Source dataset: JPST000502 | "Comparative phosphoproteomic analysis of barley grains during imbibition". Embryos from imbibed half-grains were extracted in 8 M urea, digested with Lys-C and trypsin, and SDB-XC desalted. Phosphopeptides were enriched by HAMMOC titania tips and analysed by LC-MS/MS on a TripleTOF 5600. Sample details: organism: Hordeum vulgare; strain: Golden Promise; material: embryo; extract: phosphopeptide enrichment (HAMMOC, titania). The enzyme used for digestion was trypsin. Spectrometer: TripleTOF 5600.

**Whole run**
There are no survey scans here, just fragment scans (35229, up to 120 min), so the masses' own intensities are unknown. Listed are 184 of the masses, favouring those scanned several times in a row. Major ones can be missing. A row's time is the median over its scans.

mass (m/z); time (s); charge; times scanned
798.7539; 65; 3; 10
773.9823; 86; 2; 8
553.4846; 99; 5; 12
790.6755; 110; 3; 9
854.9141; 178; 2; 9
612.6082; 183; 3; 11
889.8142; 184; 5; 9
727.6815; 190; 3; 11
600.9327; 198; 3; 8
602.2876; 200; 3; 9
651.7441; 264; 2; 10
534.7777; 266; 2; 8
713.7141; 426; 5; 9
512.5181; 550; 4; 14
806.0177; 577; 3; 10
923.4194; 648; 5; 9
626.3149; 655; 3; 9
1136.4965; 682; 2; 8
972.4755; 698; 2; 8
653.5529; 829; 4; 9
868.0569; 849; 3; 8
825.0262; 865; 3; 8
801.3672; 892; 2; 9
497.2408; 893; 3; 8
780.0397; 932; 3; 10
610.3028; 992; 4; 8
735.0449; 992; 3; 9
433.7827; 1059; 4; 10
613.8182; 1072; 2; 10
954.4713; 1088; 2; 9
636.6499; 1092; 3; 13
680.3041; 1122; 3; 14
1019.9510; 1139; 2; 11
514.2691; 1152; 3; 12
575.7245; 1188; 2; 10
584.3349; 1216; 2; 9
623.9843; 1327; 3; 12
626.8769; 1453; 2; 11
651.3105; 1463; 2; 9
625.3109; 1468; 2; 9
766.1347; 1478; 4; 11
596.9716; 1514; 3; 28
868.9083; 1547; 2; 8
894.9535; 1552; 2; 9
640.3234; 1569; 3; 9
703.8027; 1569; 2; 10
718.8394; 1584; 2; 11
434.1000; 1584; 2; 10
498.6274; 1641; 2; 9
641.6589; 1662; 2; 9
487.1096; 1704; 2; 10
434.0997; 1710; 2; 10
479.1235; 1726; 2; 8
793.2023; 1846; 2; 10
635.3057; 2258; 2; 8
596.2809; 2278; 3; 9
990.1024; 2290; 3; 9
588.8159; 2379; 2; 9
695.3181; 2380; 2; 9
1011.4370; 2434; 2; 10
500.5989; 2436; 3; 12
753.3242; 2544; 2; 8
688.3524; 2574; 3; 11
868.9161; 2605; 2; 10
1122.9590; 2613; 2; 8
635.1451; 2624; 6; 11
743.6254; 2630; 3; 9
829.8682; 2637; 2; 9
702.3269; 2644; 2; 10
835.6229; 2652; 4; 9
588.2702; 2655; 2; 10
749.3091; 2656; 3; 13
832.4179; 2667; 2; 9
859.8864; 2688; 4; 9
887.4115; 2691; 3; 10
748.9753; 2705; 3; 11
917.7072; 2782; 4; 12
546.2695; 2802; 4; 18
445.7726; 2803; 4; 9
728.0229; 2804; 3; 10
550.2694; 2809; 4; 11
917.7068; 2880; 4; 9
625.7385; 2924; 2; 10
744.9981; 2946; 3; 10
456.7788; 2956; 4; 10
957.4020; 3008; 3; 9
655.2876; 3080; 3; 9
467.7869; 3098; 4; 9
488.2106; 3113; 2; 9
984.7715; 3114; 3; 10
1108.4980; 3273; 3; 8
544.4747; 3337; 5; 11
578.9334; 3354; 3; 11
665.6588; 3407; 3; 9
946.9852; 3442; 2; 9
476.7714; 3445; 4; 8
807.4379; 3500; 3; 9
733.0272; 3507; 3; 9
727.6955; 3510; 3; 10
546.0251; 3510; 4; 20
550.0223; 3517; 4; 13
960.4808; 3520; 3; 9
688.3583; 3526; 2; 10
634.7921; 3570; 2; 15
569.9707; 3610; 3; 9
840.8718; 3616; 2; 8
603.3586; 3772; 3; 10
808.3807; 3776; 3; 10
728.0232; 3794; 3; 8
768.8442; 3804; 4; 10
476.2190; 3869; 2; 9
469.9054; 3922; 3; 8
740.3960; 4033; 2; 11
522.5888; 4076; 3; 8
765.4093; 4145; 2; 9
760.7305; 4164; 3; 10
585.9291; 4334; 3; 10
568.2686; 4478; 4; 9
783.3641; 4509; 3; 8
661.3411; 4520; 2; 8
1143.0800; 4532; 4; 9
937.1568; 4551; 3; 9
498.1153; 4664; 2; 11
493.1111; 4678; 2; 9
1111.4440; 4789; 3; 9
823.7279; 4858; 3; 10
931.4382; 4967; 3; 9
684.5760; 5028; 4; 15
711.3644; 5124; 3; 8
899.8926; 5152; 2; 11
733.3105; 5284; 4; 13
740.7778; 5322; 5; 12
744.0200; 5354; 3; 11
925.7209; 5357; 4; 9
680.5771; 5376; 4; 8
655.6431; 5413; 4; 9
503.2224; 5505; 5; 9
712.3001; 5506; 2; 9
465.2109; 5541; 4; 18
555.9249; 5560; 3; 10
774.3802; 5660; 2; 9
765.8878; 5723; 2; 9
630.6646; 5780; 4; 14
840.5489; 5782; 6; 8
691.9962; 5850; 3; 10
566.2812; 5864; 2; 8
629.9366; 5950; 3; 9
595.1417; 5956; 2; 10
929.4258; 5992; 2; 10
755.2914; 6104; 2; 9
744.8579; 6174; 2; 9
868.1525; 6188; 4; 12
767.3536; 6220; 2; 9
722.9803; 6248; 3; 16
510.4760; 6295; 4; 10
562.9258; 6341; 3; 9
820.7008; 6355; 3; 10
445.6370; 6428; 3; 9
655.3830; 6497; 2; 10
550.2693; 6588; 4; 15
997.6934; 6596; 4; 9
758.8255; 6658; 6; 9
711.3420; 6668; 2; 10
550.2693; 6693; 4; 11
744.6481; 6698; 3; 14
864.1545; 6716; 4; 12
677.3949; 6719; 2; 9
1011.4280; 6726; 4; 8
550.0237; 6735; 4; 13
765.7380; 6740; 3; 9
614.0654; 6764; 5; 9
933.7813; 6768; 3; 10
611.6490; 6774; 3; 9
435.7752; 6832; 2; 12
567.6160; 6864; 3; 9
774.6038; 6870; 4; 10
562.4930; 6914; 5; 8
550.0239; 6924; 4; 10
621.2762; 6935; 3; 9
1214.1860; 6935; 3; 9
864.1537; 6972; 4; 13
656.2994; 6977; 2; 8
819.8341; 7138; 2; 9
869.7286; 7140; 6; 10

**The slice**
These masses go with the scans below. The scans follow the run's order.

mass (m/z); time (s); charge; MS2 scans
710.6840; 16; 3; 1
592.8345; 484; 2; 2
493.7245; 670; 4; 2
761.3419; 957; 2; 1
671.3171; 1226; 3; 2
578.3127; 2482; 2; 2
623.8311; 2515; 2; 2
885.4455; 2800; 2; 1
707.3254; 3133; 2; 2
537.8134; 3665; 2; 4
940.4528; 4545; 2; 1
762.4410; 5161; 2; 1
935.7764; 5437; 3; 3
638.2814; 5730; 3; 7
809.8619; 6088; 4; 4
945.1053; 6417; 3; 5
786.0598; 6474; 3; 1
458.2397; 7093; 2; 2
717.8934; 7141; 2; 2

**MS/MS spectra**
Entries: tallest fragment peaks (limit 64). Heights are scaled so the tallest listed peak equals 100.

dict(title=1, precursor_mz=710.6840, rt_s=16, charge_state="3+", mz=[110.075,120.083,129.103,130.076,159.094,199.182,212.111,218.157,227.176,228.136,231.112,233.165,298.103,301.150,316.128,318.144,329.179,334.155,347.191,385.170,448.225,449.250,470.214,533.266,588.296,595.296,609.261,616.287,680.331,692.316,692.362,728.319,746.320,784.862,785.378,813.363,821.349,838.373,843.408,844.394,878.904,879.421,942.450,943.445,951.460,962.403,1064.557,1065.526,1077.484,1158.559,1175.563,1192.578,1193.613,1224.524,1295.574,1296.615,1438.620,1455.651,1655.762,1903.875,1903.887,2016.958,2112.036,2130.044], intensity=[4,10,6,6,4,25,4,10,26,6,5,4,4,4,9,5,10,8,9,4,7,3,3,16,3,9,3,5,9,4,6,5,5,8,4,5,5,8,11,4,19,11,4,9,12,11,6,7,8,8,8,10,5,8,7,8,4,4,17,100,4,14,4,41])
Sequence: ILFTSLC(+57.02)HTDVYFWEAK (confident)
Interpreted peaks:
120.083  immonium F
129.103  y1-18
159.094  immonium W
199.182  a2
227.176  b2
316.128  WE internal
329.179  y3-18
334.155  FW internal
347.191  y3
533.266  y4
680.331  y5
728.319  y11^2
784.862  y12^2
843.408  y6
878.904  y14^2
943.445  y15-18^2
1065.526  prec^2
1158.559  y9
1438.620  y11-17
1455.651  y11
1655.762  y13
1903.875  y15
2016.958  y16
2130.044  prec

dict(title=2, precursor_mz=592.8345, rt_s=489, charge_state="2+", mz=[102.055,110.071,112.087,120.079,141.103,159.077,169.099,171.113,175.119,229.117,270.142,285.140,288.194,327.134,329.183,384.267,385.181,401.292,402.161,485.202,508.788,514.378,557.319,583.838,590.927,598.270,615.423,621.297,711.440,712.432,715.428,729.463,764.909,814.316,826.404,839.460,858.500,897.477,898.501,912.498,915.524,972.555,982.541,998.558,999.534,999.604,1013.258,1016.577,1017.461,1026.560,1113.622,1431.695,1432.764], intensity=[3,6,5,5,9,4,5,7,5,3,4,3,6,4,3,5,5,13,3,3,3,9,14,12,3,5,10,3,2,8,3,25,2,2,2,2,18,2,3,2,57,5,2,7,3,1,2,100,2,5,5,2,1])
Sequence: APTGENTILLR (confident)
Interpreted peaks:
102.055  immonium E
112.087  immonium R-17
141.103  a2
159.077  TG internal
169.099  b2
175.119  y1
270.142  b3
329.183  NTI internal
384.267  y3-17
401.292  y3
402.161  TGEN internal
508.788  y9^2
514.378  y4
557.319  y10^2
583.838  prec-18^2
615.423  y5
711.440  y6-18
712.432  y6-17
729.463  y6
858.500  y7
897.477  b9
898.501  y8-17
915.524  y8
998.558  y9-18
999.534  y9-17
1016.577  y9
1113.622  y10

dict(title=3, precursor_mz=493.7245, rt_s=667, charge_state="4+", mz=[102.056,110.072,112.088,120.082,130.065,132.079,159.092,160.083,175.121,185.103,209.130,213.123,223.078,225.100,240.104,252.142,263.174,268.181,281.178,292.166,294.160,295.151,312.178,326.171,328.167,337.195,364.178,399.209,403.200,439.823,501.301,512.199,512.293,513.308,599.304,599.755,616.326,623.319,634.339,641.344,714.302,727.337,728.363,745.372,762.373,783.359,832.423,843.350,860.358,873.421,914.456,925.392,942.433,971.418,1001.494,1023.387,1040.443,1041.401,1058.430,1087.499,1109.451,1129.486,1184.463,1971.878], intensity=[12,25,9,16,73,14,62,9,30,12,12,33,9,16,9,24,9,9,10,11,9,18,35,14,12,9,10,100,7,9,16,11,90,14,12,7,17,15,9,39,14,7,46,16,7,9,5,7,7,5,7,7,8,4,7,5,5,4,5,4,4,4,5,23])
Sequence: KRS(+79.97)FDEQSWSELSHR (confident)
Interpreted peaks:
102.056  immonium E
110.072  immonium H
112.088  immonium R-17
120.082  immonium F
159.092  immonium W
175.121  y1
225.100  SH internal
268.181  b2-17
295.151  y2-17
312.178  y2
399.209  y3
501.301  b4-98
512.293  y4
616.326  b5-98
623.319  y5-18
641.344  y5
714.302  b5
728.363  y6
745.372  b6-98
843.350  b6
873.421  b7-98
914.456  y7
971.418  b7
1001.494  y8
1040.443  b8-18
1041.401  b8-17
1058.430  b8
1971.878  prec

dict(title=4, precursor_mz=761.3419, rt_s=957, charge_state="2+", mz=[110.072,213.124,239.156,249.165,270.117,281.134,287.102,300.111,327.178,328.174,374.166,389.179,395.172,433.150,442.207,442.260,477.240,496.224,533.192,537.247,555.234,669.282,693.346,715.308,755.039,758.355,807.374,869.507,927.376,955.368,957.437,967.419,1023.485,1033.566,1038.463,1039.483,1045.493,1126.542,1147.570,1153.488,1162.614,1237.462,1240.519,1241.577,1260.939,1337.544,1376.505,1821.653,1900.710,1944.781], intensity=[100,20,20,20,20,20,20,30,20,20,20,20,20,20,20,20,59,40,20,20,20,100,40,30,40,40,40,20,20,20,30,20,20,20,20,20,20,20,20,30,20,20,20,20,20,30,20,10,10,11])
Sequence: LAPSDAC(+57.02)C(+57.02)AVW(+15.99)QK (leaning)
Interpreted peaks:
477.240  y3
669.282  y11^2
715.308  b7
807.374  y6
967.419  y7
1038.463  y8
1153.488  y9
1240.519  y10
1337.544  y11

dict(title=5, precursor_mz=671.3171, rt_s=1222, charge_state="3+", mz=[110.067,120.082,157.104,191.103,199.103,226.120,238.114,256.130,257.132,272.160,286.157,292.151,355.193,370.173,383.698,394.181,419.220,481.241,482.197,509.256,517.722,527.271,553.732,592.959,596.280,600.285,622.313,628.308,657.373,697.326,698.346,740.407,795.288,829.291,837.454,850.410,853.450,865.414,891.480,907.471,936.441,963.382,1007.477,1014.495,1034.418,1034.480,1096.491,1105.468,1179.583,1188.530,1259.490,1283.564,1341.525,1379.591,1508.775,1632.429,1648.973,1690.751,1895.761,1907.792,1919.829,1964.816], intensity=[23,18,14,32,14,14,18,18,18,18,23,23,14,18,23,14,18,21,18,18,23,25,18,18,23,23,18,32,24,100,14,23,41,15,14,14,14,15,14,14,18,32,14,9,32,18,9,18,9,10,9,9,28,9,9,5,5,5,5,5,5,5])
Sequence: REIGGDS(+79.97)PAAATTAATVATTA (fairly confident)
Interpreted peaks:
191.103  y2
272.160  ATV internal
292.151  y3
482.197  b9^2
517.722  b10^2
628.308  b6
697.326  b7-98
795.288  b7
865.414  b9-98
907.471  y10
936.441  b10-98
963.382  b9
1007.477  b11-98
1034.418  b10
1105.468  b11

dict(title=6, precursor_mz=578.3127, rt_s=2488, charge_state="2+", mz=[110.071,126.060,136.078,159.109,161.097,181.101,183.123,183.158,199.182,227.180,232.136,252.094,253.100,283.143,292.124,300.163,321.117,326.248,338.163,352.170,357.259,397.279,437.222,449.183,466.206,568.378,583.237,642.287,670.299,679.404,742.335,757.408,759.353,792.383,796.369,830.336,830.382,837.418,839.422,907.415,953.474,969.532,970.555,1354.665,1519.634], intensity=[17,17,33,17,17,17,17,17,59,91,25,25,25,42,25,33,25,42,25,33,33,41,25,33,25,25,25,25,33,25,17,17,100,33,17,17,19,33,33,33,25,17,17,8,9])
Sequence: LLVAPGQC(+57.02)NLA (confident)
Interpreted peaks:
199.182  a2
227.180  b2
326.248  b3
397.279  b4
670.299  PGQC(+57.02)NL internal
679.404  b7
759.353  y7
830.382  y8
953.474  b9

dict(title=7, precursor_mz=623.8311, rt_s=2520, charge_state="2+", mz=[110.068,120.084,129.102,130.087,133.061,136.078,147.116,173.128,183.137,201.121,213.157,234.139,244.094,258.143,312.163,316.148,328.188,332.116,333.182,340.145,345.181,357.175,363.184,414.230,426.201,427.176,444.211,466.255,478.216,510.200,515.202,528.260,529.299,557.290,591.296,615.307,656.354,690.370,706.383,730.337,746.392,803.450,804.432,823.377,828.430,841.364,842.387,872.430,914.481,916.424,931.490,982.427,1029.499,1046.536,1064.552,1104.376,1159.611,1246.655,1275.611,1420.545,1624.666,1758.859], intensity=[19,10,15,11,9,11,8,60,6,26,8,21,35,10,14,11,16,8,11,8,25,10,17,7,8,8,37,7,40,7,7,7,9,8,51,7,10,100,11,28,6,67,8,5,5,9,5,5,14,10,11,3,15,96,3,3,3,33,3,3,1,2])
Sequence: SLDQIVLDESK (leaning) or SLDQLVLDESK (doubtful)
Mass alone cannot separate the I and L versions.
Interpreted peaks (top candidate):
129.102  y1-18
130.087  y1-17
147.116  y1
173.128  a2
201.121  b2
213.157  IV internal
244.094  DQ internal
316.148  b3
328.188  VLD internal
345.181  y3-18
357.175  LDQ internal
363.184  y3
426.201  b4-18
427.176  b4-17
444.211  b4
466.255  y8^2
478.216  y4
529.299  a5
557.290  b5
591.296  y5
615.307  prec-17^2
656.354  b6
690.370  y6
803.450  y7
914.481  y8-17
1029.499  y9-17
1046.536  y9
1159.611  y10
1246.655  prec

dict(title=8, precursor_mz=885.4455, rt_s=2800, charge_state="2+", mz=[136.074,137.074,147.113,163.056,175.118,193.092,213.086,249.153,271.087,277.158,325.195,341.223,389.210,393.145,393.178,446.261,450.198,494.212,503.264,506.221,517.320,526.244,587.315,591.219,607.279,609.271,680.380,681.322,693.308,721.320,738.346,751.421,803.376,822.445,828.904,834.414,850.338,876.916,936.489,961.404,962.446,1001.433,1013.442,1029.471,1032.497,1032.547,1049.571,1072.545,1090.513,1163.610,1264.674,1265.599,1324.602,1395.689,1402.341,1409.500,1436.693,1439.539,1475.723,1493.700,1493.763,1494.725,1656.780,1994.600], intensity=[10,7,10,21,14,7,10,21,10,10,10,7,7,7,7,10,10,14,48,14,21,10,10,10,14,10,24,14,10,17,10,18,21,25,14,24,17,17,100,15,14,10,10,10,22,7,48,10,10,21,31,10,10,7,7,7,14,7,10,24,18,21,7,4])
Sequence: IYGGDTNINAAYAASLR (confident)
Interpreted peaks:
136.074  immonium Y
175.118  y1
277.158  b2
393.178  YAAS internal
506.221  b5
517.320  y5
607.279  b6
680.380  y6
721.320  b7
751.421  y7
822.445  y8
828.904  y16^2
834.414  b8
876.916  prec-17^2
936.489  y9
1032.547  y10-17
1049.571  y10
1090.513  b11
1163.610  y11
1264.674  y12
1324.602  b13
1436.693  y14
1475.723  y15-18
1493.763  y15
1656.780  y16

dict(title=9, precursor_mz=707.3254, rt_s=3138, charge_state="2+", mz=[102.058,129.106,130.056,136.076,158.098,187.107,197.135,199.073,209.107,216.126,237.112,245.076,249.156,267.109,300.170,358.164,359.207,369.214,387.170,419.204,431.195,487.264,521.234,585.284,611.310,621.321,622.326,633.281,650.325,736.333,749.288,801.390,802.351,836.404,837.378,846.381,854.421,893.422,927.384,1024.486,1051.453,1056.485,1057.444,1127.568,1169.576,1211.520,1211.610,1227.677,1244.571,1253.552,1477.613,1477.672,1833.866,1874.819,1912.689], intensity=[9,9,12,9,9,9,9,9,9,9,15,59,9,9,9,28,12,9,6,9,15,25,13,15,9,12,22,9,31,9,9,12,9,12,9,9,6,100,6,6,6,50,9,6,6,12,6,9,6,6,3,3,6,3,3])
Sequence: DELYGWYQRPS (confident)
Interpreted peaks:
136.076  immonium Y
245.076  b2
358.164  b3
359.207  y3
487.264  y4
521.234  b4
585.284  y9^2
650.325  y5
836.404  y6
893.422  y7
927.384  b7
1056.485  y8
1169.576  y9

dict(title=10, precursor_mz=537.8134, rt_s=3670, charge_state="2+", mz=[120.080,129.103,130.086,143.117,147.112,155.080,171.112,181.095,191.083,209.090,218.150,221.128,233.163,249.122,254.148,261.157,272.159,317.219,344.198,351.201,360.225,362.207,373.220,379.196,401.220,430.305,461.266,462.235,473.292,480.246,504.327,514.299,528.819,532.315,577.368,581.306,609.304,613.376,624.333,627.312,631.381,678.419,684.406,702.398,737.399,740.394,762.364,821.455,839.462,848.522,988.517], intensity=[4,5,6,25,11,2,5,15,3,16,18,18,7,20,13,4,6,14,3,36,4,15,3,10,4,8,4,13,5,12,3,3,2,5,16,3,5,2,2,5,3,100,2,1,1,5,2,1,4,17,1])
Sequence: EPGITFLVAK (confident)
Interpreted peaks:
120.080  immonium F
129.103  y1-18
130.086  y1-17
143.117  GI-28 internal
147.112  y1
155.080  PG internal
171.112  GI internal
209.090  b2-18
218.150  y2
221.128  TF-28 internal
233.163  FL-28 internal
249.122  TF internal
254.148  GIT-18 internal
261.157  FL internal
272.159  GIT internal
317.219  y3
344.198  ITF-18 internal
360.225  FLV internal
362.207  ITF internal
379.196  b4-18
430.305  y4
473.292  y9^2
480.246  b5-18
577.368  y5
627.312  b6-18
678.419  y6
740.394  b7-18
839.462  b8-18
848.522  y8

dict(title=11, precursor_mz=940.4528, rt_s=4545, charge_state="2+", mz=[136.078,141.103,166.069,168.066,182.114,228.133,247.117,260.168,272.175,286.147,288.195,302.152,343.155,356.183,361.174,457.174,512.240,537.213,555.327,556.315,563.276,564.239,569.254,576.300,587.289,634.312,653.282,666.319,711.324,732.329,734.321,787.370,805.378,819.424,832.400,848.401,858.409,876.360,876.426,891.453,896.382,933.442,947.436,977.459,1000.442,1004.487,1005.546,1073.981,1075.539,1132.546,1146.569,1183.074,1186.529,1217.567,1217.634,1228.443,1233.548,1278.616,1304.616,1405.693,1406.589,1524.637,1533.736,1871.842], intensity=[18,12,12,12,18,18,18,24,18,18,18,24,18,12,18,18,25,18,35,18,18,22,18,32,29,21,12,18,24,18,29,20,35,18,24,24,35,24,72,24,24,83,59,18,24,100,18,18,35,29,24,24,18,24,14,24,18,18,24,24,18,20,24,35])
Sequence: FTAEDVAAAAGGATATGASLQ (confident)
Interpreted peaks:
302.152  b3-18
564.239  b5
576.300  y6
734.321  b7
787.370  b8-18
805.378  b8
819.424  y9
858.409  b9-18
876.426  b9
947.436  b10
1004.487  b11
1075.539  y13
1132.546  b13
1146.569  y14
1217.634  y15
1304.616  b15
1405.693  b16
1533.736  b18

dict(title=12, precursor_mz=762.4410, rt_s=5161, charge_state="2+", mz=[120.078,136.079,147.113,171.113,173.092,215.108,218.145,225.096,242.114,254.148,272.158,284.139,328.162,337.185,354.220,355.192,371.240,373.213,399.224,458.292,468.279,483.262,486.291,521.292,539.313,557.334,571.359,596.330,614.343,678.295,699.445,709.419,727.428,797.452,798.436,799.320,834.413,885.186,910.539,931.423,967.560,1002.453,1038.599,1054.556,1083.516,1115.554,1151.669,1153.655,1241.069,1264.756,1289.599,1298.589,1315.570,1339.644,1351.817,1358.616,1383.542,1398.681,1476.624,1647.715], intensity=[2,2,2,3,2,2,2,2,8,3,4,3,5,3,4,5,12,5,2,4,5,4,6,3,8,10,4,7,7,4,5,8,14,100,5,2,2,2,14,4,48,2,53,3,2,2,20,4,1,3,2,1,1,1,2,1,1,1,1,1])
Sequence: TASLLAGIPETVPVR (confident)
Interpreted peaks:
171.113  GI internal
173.092  b2
242.114  b3-18
354.220  y3-17
355.192  b4-18
371.240  y3
373.213  b4
399.224  y7^2
468.279  b5-18
486.291  b5
539.313  b6-18
557.334  b6
571.359  y5
596.330  b7-18
614.343  b7
699.445  a8
709.419  b8-18
727.428  b8
797.452  y7
910.539  y8
967.560  y9
1038.599  y10
1151.669  y11
1153.655  b12
1264.756  y12
1351.817  y13

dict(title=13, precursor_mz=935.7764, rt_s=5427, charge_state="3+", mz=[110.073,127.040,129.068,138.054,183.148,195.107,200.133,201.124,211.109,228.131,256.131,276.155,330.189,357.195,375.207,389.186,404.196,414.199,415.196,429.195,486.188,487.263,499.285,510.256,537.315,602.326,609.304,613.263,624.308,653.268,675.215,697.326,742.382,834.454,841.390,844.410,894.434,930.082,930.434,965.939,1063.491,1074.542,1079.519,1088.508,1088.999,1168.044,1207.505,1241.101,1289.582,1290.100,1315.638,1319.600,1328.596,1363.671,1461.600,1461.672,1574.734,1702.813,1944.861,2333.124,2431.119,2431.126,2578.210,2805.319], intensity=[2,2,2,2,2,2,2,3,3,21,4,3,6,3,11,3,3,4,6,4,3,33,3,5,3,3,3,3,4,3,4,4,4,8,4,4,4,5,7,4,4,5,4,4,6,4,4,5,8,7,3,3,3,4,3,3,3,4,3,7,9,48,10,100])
Sequence: LNFPSAASSLQDLSTTGNS(+79.97)PLHPSAGR (fairly confident)
Interpreted peaks:
110.073  immonium H
211.109  b2-17
228.131  b2
256.131  PSA internal
357.195  b3-18
375.207  b3
414.199  PSAAS internal
487.263  y5
834.454  y8
965.939  y18^2
1074.542  y11-98
1079.519  y21-18^2
1088.508  y21^2
1289.582  y25^2
1363.671  y14-98
1461.672  y14
1574.734  y15
2333.124  y24-98
2431.126  y24
2578.210  y25
2805.319  prec

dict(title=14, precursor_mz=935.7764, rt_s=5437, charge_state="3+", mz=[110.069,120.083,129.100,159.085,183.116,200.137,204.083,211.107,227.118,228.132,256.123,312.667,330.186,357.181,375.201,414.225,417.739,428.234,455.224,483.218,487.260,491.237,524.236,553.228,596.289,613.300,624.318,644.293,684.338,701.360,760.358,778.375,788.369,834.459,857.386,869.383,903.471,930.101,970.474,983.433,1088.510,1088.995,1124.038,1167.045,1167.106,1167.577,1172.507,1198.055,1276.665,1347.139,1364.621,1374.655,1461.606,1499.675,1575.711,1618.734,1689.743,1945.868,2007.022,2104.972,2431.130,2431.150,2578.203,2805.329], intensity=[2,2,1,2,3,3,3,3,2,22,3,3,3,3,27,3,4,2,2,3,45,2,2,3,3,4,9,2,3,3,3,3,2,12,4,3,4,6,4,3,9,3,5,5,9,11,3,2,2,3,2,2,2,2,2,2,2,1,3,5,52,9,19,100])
The same precursor as scan 13 and at about the same time. Recurring here: scan 13's b2, b3, y5, y8, y21^2, y24 and y25.
Sequence: LNFPSAASSLQDLSTTGNS(+79.97)PLHPSAGR (fairly confident)
Interpreted peaks:
110.069  immonium H
120.083  immonium F
200.137  a2
211.107  b2-17
228.132  b2
312.667  y6^2
375.201  b3
417.739  y8^2
455.224  b4-17
487.260  y5
613.300  b6-17
624.318  y6
684.338  b7-17
701.360  b7
834.459  y8
903.471  y9-98
930.101  prec-17^3
983.433  y9-18
1088.510  y21^2
1124.038  y22^2
1172.507  y11
1689.743  y16
2007.022  y20-98
2104.972  y20
2431.130  y24
2578.203  y25
2805.329  prec

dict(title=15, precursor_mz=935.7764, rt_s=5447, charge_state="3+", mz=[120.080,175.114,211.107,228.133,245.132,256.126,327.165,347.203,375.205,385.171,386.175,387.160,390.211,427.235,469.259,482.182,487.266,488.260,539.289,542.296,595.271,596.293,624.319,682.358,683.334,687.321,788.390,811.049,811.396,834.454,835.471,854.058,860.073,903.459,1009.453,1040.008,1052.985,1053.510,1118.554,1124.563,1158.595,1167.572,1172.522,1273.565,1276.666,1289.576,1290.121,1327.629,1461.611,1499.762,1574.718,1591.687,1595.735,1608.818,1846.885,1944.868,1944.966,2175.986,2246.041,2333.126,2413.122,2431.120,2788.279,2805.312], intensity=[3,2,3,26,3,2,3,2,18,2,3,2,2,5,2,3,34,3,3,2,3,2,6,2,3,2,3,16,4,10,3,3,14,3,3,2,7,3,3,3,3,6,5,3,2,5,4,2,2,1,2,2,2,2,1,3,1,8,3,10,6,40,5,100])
The same precursor as scan 13 and at about the same time. Recurring here: scan 13's b2, b3, y5, y8, y15, y24 and y25^2.
Sequence: LNFPSAASSLQDLSTTGNS(+79.97)PLHPSAGR (confident)
Interpreted peaks:
120.080  immonium F
211.107  b2-17
228.133  b2
256.126  PSA internal
327.165  PSAA internal
347.203  a3
375.205  b3
390.211  y4
469.259  y5-18
487.266  y5
624.319  y6
788.390  b8
811.049  y24^3
834.454  y8
1009.453  y19^2
1052.985  y20^2
1118.554  y23-98^2
1172.522  y11
1273.565  y12
1289.576  y25^2
1327.629  b13-17
1574.718  y15
2175.986  y21
2333.126  y24-98
2413.122  y24-18
2431.120  y24
2805.312  prec

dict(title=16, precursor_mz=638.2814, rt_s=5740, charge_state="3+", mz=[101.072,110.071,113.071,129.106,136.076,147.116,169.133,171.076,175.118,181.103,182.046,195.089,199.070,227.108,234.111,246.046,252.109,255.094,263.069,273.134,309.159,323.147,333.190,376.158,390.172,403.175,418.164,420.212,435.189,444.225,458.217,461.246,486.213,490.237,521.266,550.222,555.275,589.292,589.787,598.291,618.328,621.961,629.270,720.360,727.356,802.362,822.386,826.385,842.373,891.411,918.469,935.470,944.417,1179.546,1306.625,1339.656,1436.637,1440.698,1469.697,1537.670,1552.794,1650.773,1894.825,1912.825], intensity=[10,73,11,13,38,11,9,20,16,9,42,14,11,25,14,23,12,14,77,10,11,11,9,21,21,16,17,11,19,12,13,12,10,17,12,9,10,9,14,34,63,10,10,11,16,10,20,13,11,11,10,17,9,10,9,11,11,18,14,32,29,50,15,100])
Sequence: DM(+15.99)LTS(+79.97)DVHGRSPPNYK (tentative) or DM(+15.99)LTSDVHGRS(+79.97)PPNYK (doubtful) or DM(+15.99)LT(+79.97)SDVHGRSPPNYK (doubtful)
The doubt is over which residue is modified.
Interpreted peaks (top candidate):
110.071  immonium H
136.076  immonium Y
199.070  b2-64
263.069  b2
309.159  PPN internal
376.158  b3
521.266  y4
618.328  y5
720.360  y13-98^2
918.469  y8
1436.637  y12
1537.670  y13
1552.794  y14-98
1650.773  y14
1912.825  prec

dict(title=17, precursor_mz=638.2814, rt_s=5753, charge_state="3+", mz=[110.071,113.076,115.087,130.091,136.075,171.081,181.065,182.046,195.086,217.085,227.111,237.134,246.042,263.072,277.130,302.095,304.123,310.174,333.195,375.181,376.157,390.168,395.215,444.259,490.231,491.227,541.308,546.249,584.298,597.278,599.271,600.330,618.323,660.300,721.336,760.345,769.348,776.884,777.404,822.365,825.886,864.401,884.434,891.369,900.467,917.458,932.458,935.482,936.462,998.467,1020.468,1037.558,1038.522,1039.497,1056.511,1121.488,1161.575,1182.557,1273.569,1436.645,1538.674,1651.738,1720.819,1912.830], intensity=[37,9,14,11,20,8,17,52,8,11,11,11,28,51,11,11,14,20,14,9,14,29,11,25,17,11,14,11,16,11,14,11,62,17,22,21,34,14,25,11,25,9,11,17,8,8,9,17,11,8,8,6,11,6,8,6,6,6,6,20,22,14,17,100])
Sequence: DM(+15.99)LTSDVHGRS(+79.97)PPNYK (fairly confident)
Interpreted peaks:
110.071  immonium H
136.075  immonium Y
263.072  b2
310.174  y2
376.157  b3
599.271  b11-98^2
618.323  y5
760.345  y13-18^2
769.348  y13^2
825.886  y14^2
900.467  y8-98
998.467  y8
1436.645  y12
1912.830  prec

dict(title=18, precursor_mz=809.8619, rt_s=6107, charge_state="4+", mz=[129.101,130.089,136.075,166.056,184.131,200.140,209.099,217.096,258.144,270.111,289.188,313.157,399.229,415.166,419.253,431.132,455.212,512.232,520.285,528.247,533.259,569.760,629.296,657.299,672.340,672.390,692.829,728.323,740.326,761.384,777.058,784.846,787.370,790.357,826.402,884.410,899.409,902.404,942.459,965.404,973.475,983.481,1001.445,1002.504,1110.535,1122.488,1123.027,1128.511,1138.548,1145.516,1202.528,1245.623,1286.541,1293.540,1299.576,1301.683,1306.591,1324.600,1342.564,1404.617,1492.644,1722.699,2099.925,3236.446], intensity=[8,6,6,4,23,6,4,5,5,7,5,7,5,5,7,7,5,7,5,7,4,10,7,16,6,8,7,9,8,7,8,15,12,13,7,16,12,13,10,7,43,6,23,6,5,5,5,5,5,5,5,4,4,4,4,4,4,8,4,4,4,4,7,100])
Sequence: RGANEEASSVHADEDLNGPYERS(+79.97)PNATAAK (leaning) or RGANEEASSVHADEDLNGPYERSPNAT(+79.97)AAK (doubtful)
The doubt is over which residue is modified.
Interpreted peaks (top candidate):
136.075  immonium Y
200.140  y2-18
289.188  y3
528.247  b5
569.760  b11^2
657.299  b6
672.340  y13-98^2
692.829  y12^2
728.323  b7
784.846  b15^2
902.404  b9
973.475  a10
1001.445  b10
1202.528  y22-18^2
1306.591  b13-18
1324.600  b13
3236.446  prec

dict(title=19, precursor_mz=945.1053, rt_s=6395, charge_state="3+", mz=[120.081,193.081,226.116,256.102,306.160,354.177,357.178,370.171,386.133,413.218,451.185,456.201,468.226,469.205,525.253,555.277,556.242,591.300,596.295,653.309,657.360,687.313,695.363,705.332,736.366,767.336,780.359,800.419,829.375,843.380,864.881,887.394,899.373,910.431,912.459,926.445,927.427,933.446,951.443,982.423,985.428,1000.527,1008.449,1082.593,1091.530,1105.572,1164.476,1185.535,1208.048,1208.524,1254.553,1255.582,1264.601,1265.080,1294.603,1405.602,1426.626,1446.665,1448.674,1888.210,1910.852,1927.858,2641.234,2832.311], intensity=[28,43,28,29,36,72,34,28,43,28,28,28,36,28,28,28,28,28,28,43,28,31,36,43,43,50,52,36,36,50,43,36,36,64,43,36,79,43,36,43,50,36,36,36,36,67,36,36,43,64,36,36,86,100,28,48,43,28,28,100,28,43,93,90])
Sequence: SAQQHTNQSPEQQLAS(+79.97)LSLNDGLISS (leaning) or SAQQHTNQSPEQQLASLS(+79.97)LNDGLISS (doubtful) or SAQQHTNQS(+79.97)PEQQLASLSLNDGLISS (doubtful)
The doubt is over which residue is modified.
Interpreted peaks (top candidate):
193.081  y2
306.160  y3
591.300  y6
653.309  b6
705.332  y7
767.336  b7
780.359  b14-18^2
800.419  y8-18
899.373  b16-18^2
912.459  prec-98^3
982.423  b9
1000.527  y10-18
1008.449  b18^2
1185.535  y11
1208.048  b22^2
1208.524  b11
1255.582  b23-18^2
1265.080  y23-18^2
1910.852  b17-18
2641.234  b24

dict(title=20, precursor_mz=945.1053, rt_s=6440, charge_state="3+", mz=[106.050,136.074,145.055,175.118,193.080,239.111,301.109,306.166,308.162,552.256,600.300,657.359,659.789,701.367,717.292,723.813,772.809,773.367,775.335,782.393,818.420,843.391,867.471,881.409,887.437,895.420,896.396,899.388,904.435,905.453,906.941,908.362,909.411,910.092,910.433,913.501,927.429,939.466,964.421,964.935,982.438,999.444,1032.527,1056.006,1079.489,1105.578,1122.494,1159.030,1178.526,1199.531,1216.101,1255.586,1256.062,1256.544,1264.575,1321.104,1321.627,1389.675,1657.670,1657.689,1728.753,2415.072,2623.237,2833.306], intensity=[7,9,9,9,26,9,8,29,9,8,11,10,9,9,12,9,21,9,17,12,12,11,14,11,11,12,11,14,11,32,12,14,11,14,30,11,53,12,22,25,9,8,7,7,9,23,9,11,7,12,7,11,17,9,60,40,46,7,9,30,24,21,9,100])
Sequence: SAQQHTNQS(+79.97)PEQQLASLSLNDGLISS (leaning) or SAQQHT(+79.97)NQSPEQQLASLSLNDGLISS (doubtful)
The doubt is over which residue is modified.
Interpreted peaks (top candidate):
106.050  y1
193.080  y2
306.166  y3
552.256  b5
659.789  b12-98^2
723.813  b13-98^2
772.809  b13^2
818.420  y8
887.437  y9-18
899.388  b16-18^2
905.453  y9
964.421  b9-98
964.935  b17^2
999.444  b18-18^2
1105.578  y11
1159.030  b22-98^2
1199.531  b22-17^2
1255.586  b23-18^2
1256.062  b23-17^2
1264.575  b23^2
1321.104  b24^2
1657.689  b14
1728.753  b15
2415.072  b22
2623.237  b24-18
2833.306  prec

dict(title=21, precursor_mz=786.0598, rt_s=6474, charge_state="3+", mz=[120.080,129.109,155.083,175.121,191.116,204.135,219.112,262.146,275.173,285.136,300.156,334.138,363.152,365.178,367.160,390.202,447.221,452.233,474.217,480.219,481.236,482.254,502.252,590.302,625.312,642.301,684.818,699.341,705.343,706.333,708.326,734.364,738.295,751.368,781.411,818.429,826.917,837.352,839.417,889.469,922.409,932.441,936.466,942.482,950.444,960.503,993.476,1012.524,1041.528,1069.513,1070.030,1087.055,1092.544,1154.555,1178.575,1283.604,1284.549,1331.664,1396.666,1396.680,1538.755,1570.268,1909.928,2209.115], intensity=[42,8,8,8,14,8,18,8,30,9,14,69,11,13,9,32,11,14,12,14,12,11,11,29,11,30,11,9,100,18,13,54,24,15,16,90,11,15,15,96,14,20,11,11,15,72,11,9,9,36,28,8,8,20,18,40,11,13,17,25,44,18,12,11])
Sequence: FADLVDQHVEELAALDTVDAGK (confident)
Interpreted peaks:
120.080  immonium F
191.116  a2
204.135  y2
219.112  b2
275.173  y3
300.156  ADL internal
334.138  b3
390.202  y4
447.221  b4
480.219  VDQH internal
642.301  b11^2
705.343  y7
734.364  b13^2
818.429  y8
839.417  y16-18^2
889.469  y9
942.482  y10-18
960.503  y10
1154.555  b10
1283.604  b11
1331.664  y13
1396.680  b12
1538.755  b14
2209.115  y21

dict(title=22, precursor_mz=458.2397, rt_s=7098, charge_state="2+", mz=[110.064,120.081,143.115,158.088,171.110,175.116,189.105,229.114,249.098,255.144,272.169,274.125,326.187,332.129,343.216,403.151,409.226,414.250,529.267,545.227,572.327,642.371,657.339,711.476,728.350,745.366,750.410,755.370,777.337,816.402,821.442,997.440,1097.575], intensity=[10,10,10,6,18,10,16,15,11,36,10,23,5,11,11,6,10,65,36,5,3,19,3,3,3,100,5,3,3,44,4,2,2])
Sequence: VACLDAAPR (confident)
Interpreted peaks:
143.115  a2
158.088  y1-17
171.110  b2
175.116  y1
255.144  y2-17
272.169  y2
274.125  b3
326.187  y3-17
414.250  y4
529.267  y5
728.350  y7-17
745.366  y7
816.402  y8

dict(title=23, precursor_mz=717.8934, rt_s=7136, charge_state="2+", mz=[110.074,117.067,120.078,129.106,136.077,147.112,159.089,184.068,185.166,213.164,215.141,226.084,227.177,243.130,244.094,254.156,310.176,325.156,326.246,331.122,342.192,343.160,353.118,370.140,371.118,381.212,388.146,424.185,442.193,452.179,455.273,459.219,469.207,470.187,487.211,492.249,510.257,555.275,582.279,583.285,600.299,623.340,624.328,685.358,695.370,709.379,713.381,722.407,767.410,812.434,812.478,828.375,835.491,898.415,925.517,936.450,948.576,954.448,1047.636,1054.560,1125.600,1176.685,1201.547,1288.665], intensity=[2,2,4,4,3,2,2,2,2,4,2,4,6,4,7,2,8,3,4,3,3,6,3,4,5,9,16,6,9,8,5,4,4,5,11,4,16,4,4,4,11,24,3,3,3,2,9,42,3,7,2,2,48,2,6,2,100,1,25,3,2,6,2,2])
Sequence: GSNEVLLVIEAYK (confident)
Interpreted peaks:
117.067  a2
136.077  immonium Y
147.112  y1
227.177  LL internal
244.094  NE internal
310.176  y2
326.246  VLL internal
331.122  SNE internal
343.160  NEV internal
370.140  b4-18
371.118  b4-17
381.212  y3
388.146  b4
459.219  a5
469.207  b5-18
470.187  b5-17
487.211  b5
492.249  y4-18
510.257  y4
582.279  b6-18
600.299  b6
623.340  y5
695.370  b7-18
709.379  prec-17^2
713.381  b7
722.407  y6
835.491  y7
948.576  y8
1047.636  y9
1125.600  b11
1176.685  y10
1288.665  b12

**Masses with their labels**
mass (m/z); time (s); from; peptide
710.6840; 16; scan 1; ILFTSLC(+57.02)HTDVYFWEAK
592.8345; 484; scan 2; APTGENTILLR
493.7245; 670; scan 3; KRS(+79.97)FDEQSWSELSHR
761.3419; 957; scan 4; LAPSDAC(+57.02)C(+57.02)AVW(+15.99)QK (uncertain)
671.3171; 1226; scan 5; REIGGDS(+79.97)PAAATTAATVATTA
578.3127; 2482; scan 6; LLVAPGQC(+57.02)NLA
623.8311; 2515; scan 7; SLDQIVLDESK (I or L uncertain)
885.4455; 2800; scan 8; IYGGDTNINAAYAASLR
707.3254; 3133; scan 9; DELYGWYQRPS
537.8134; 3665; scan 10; EPGITFLVAK
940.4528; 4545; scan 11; FTAEDVAAAAGGATATGASLQ
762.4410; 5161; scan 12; TASLLAGIPETVPVR
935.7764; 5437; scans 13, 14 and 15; LNFPSAASSLQDLSTTGNS(+79.97)PLHPSAGR
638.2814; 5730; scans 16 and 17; DM(+15.99)LTSDVHGRS(+79.97)PPNYK
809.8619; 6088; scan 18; RGANEEASSVHADEDLNGPYERS(+79.97)PNATAAK (site uncertain)
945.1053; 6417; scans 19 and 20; SAQQHTNQS(+79.97)PEQQLASLSLNDGLISS (site uncertain)
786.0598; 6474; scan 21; FADLVDQHVEELAALDTVDAGK
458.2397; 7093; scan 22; VACLDAAPR
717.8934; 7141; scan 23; GSNEVLLVIEAYK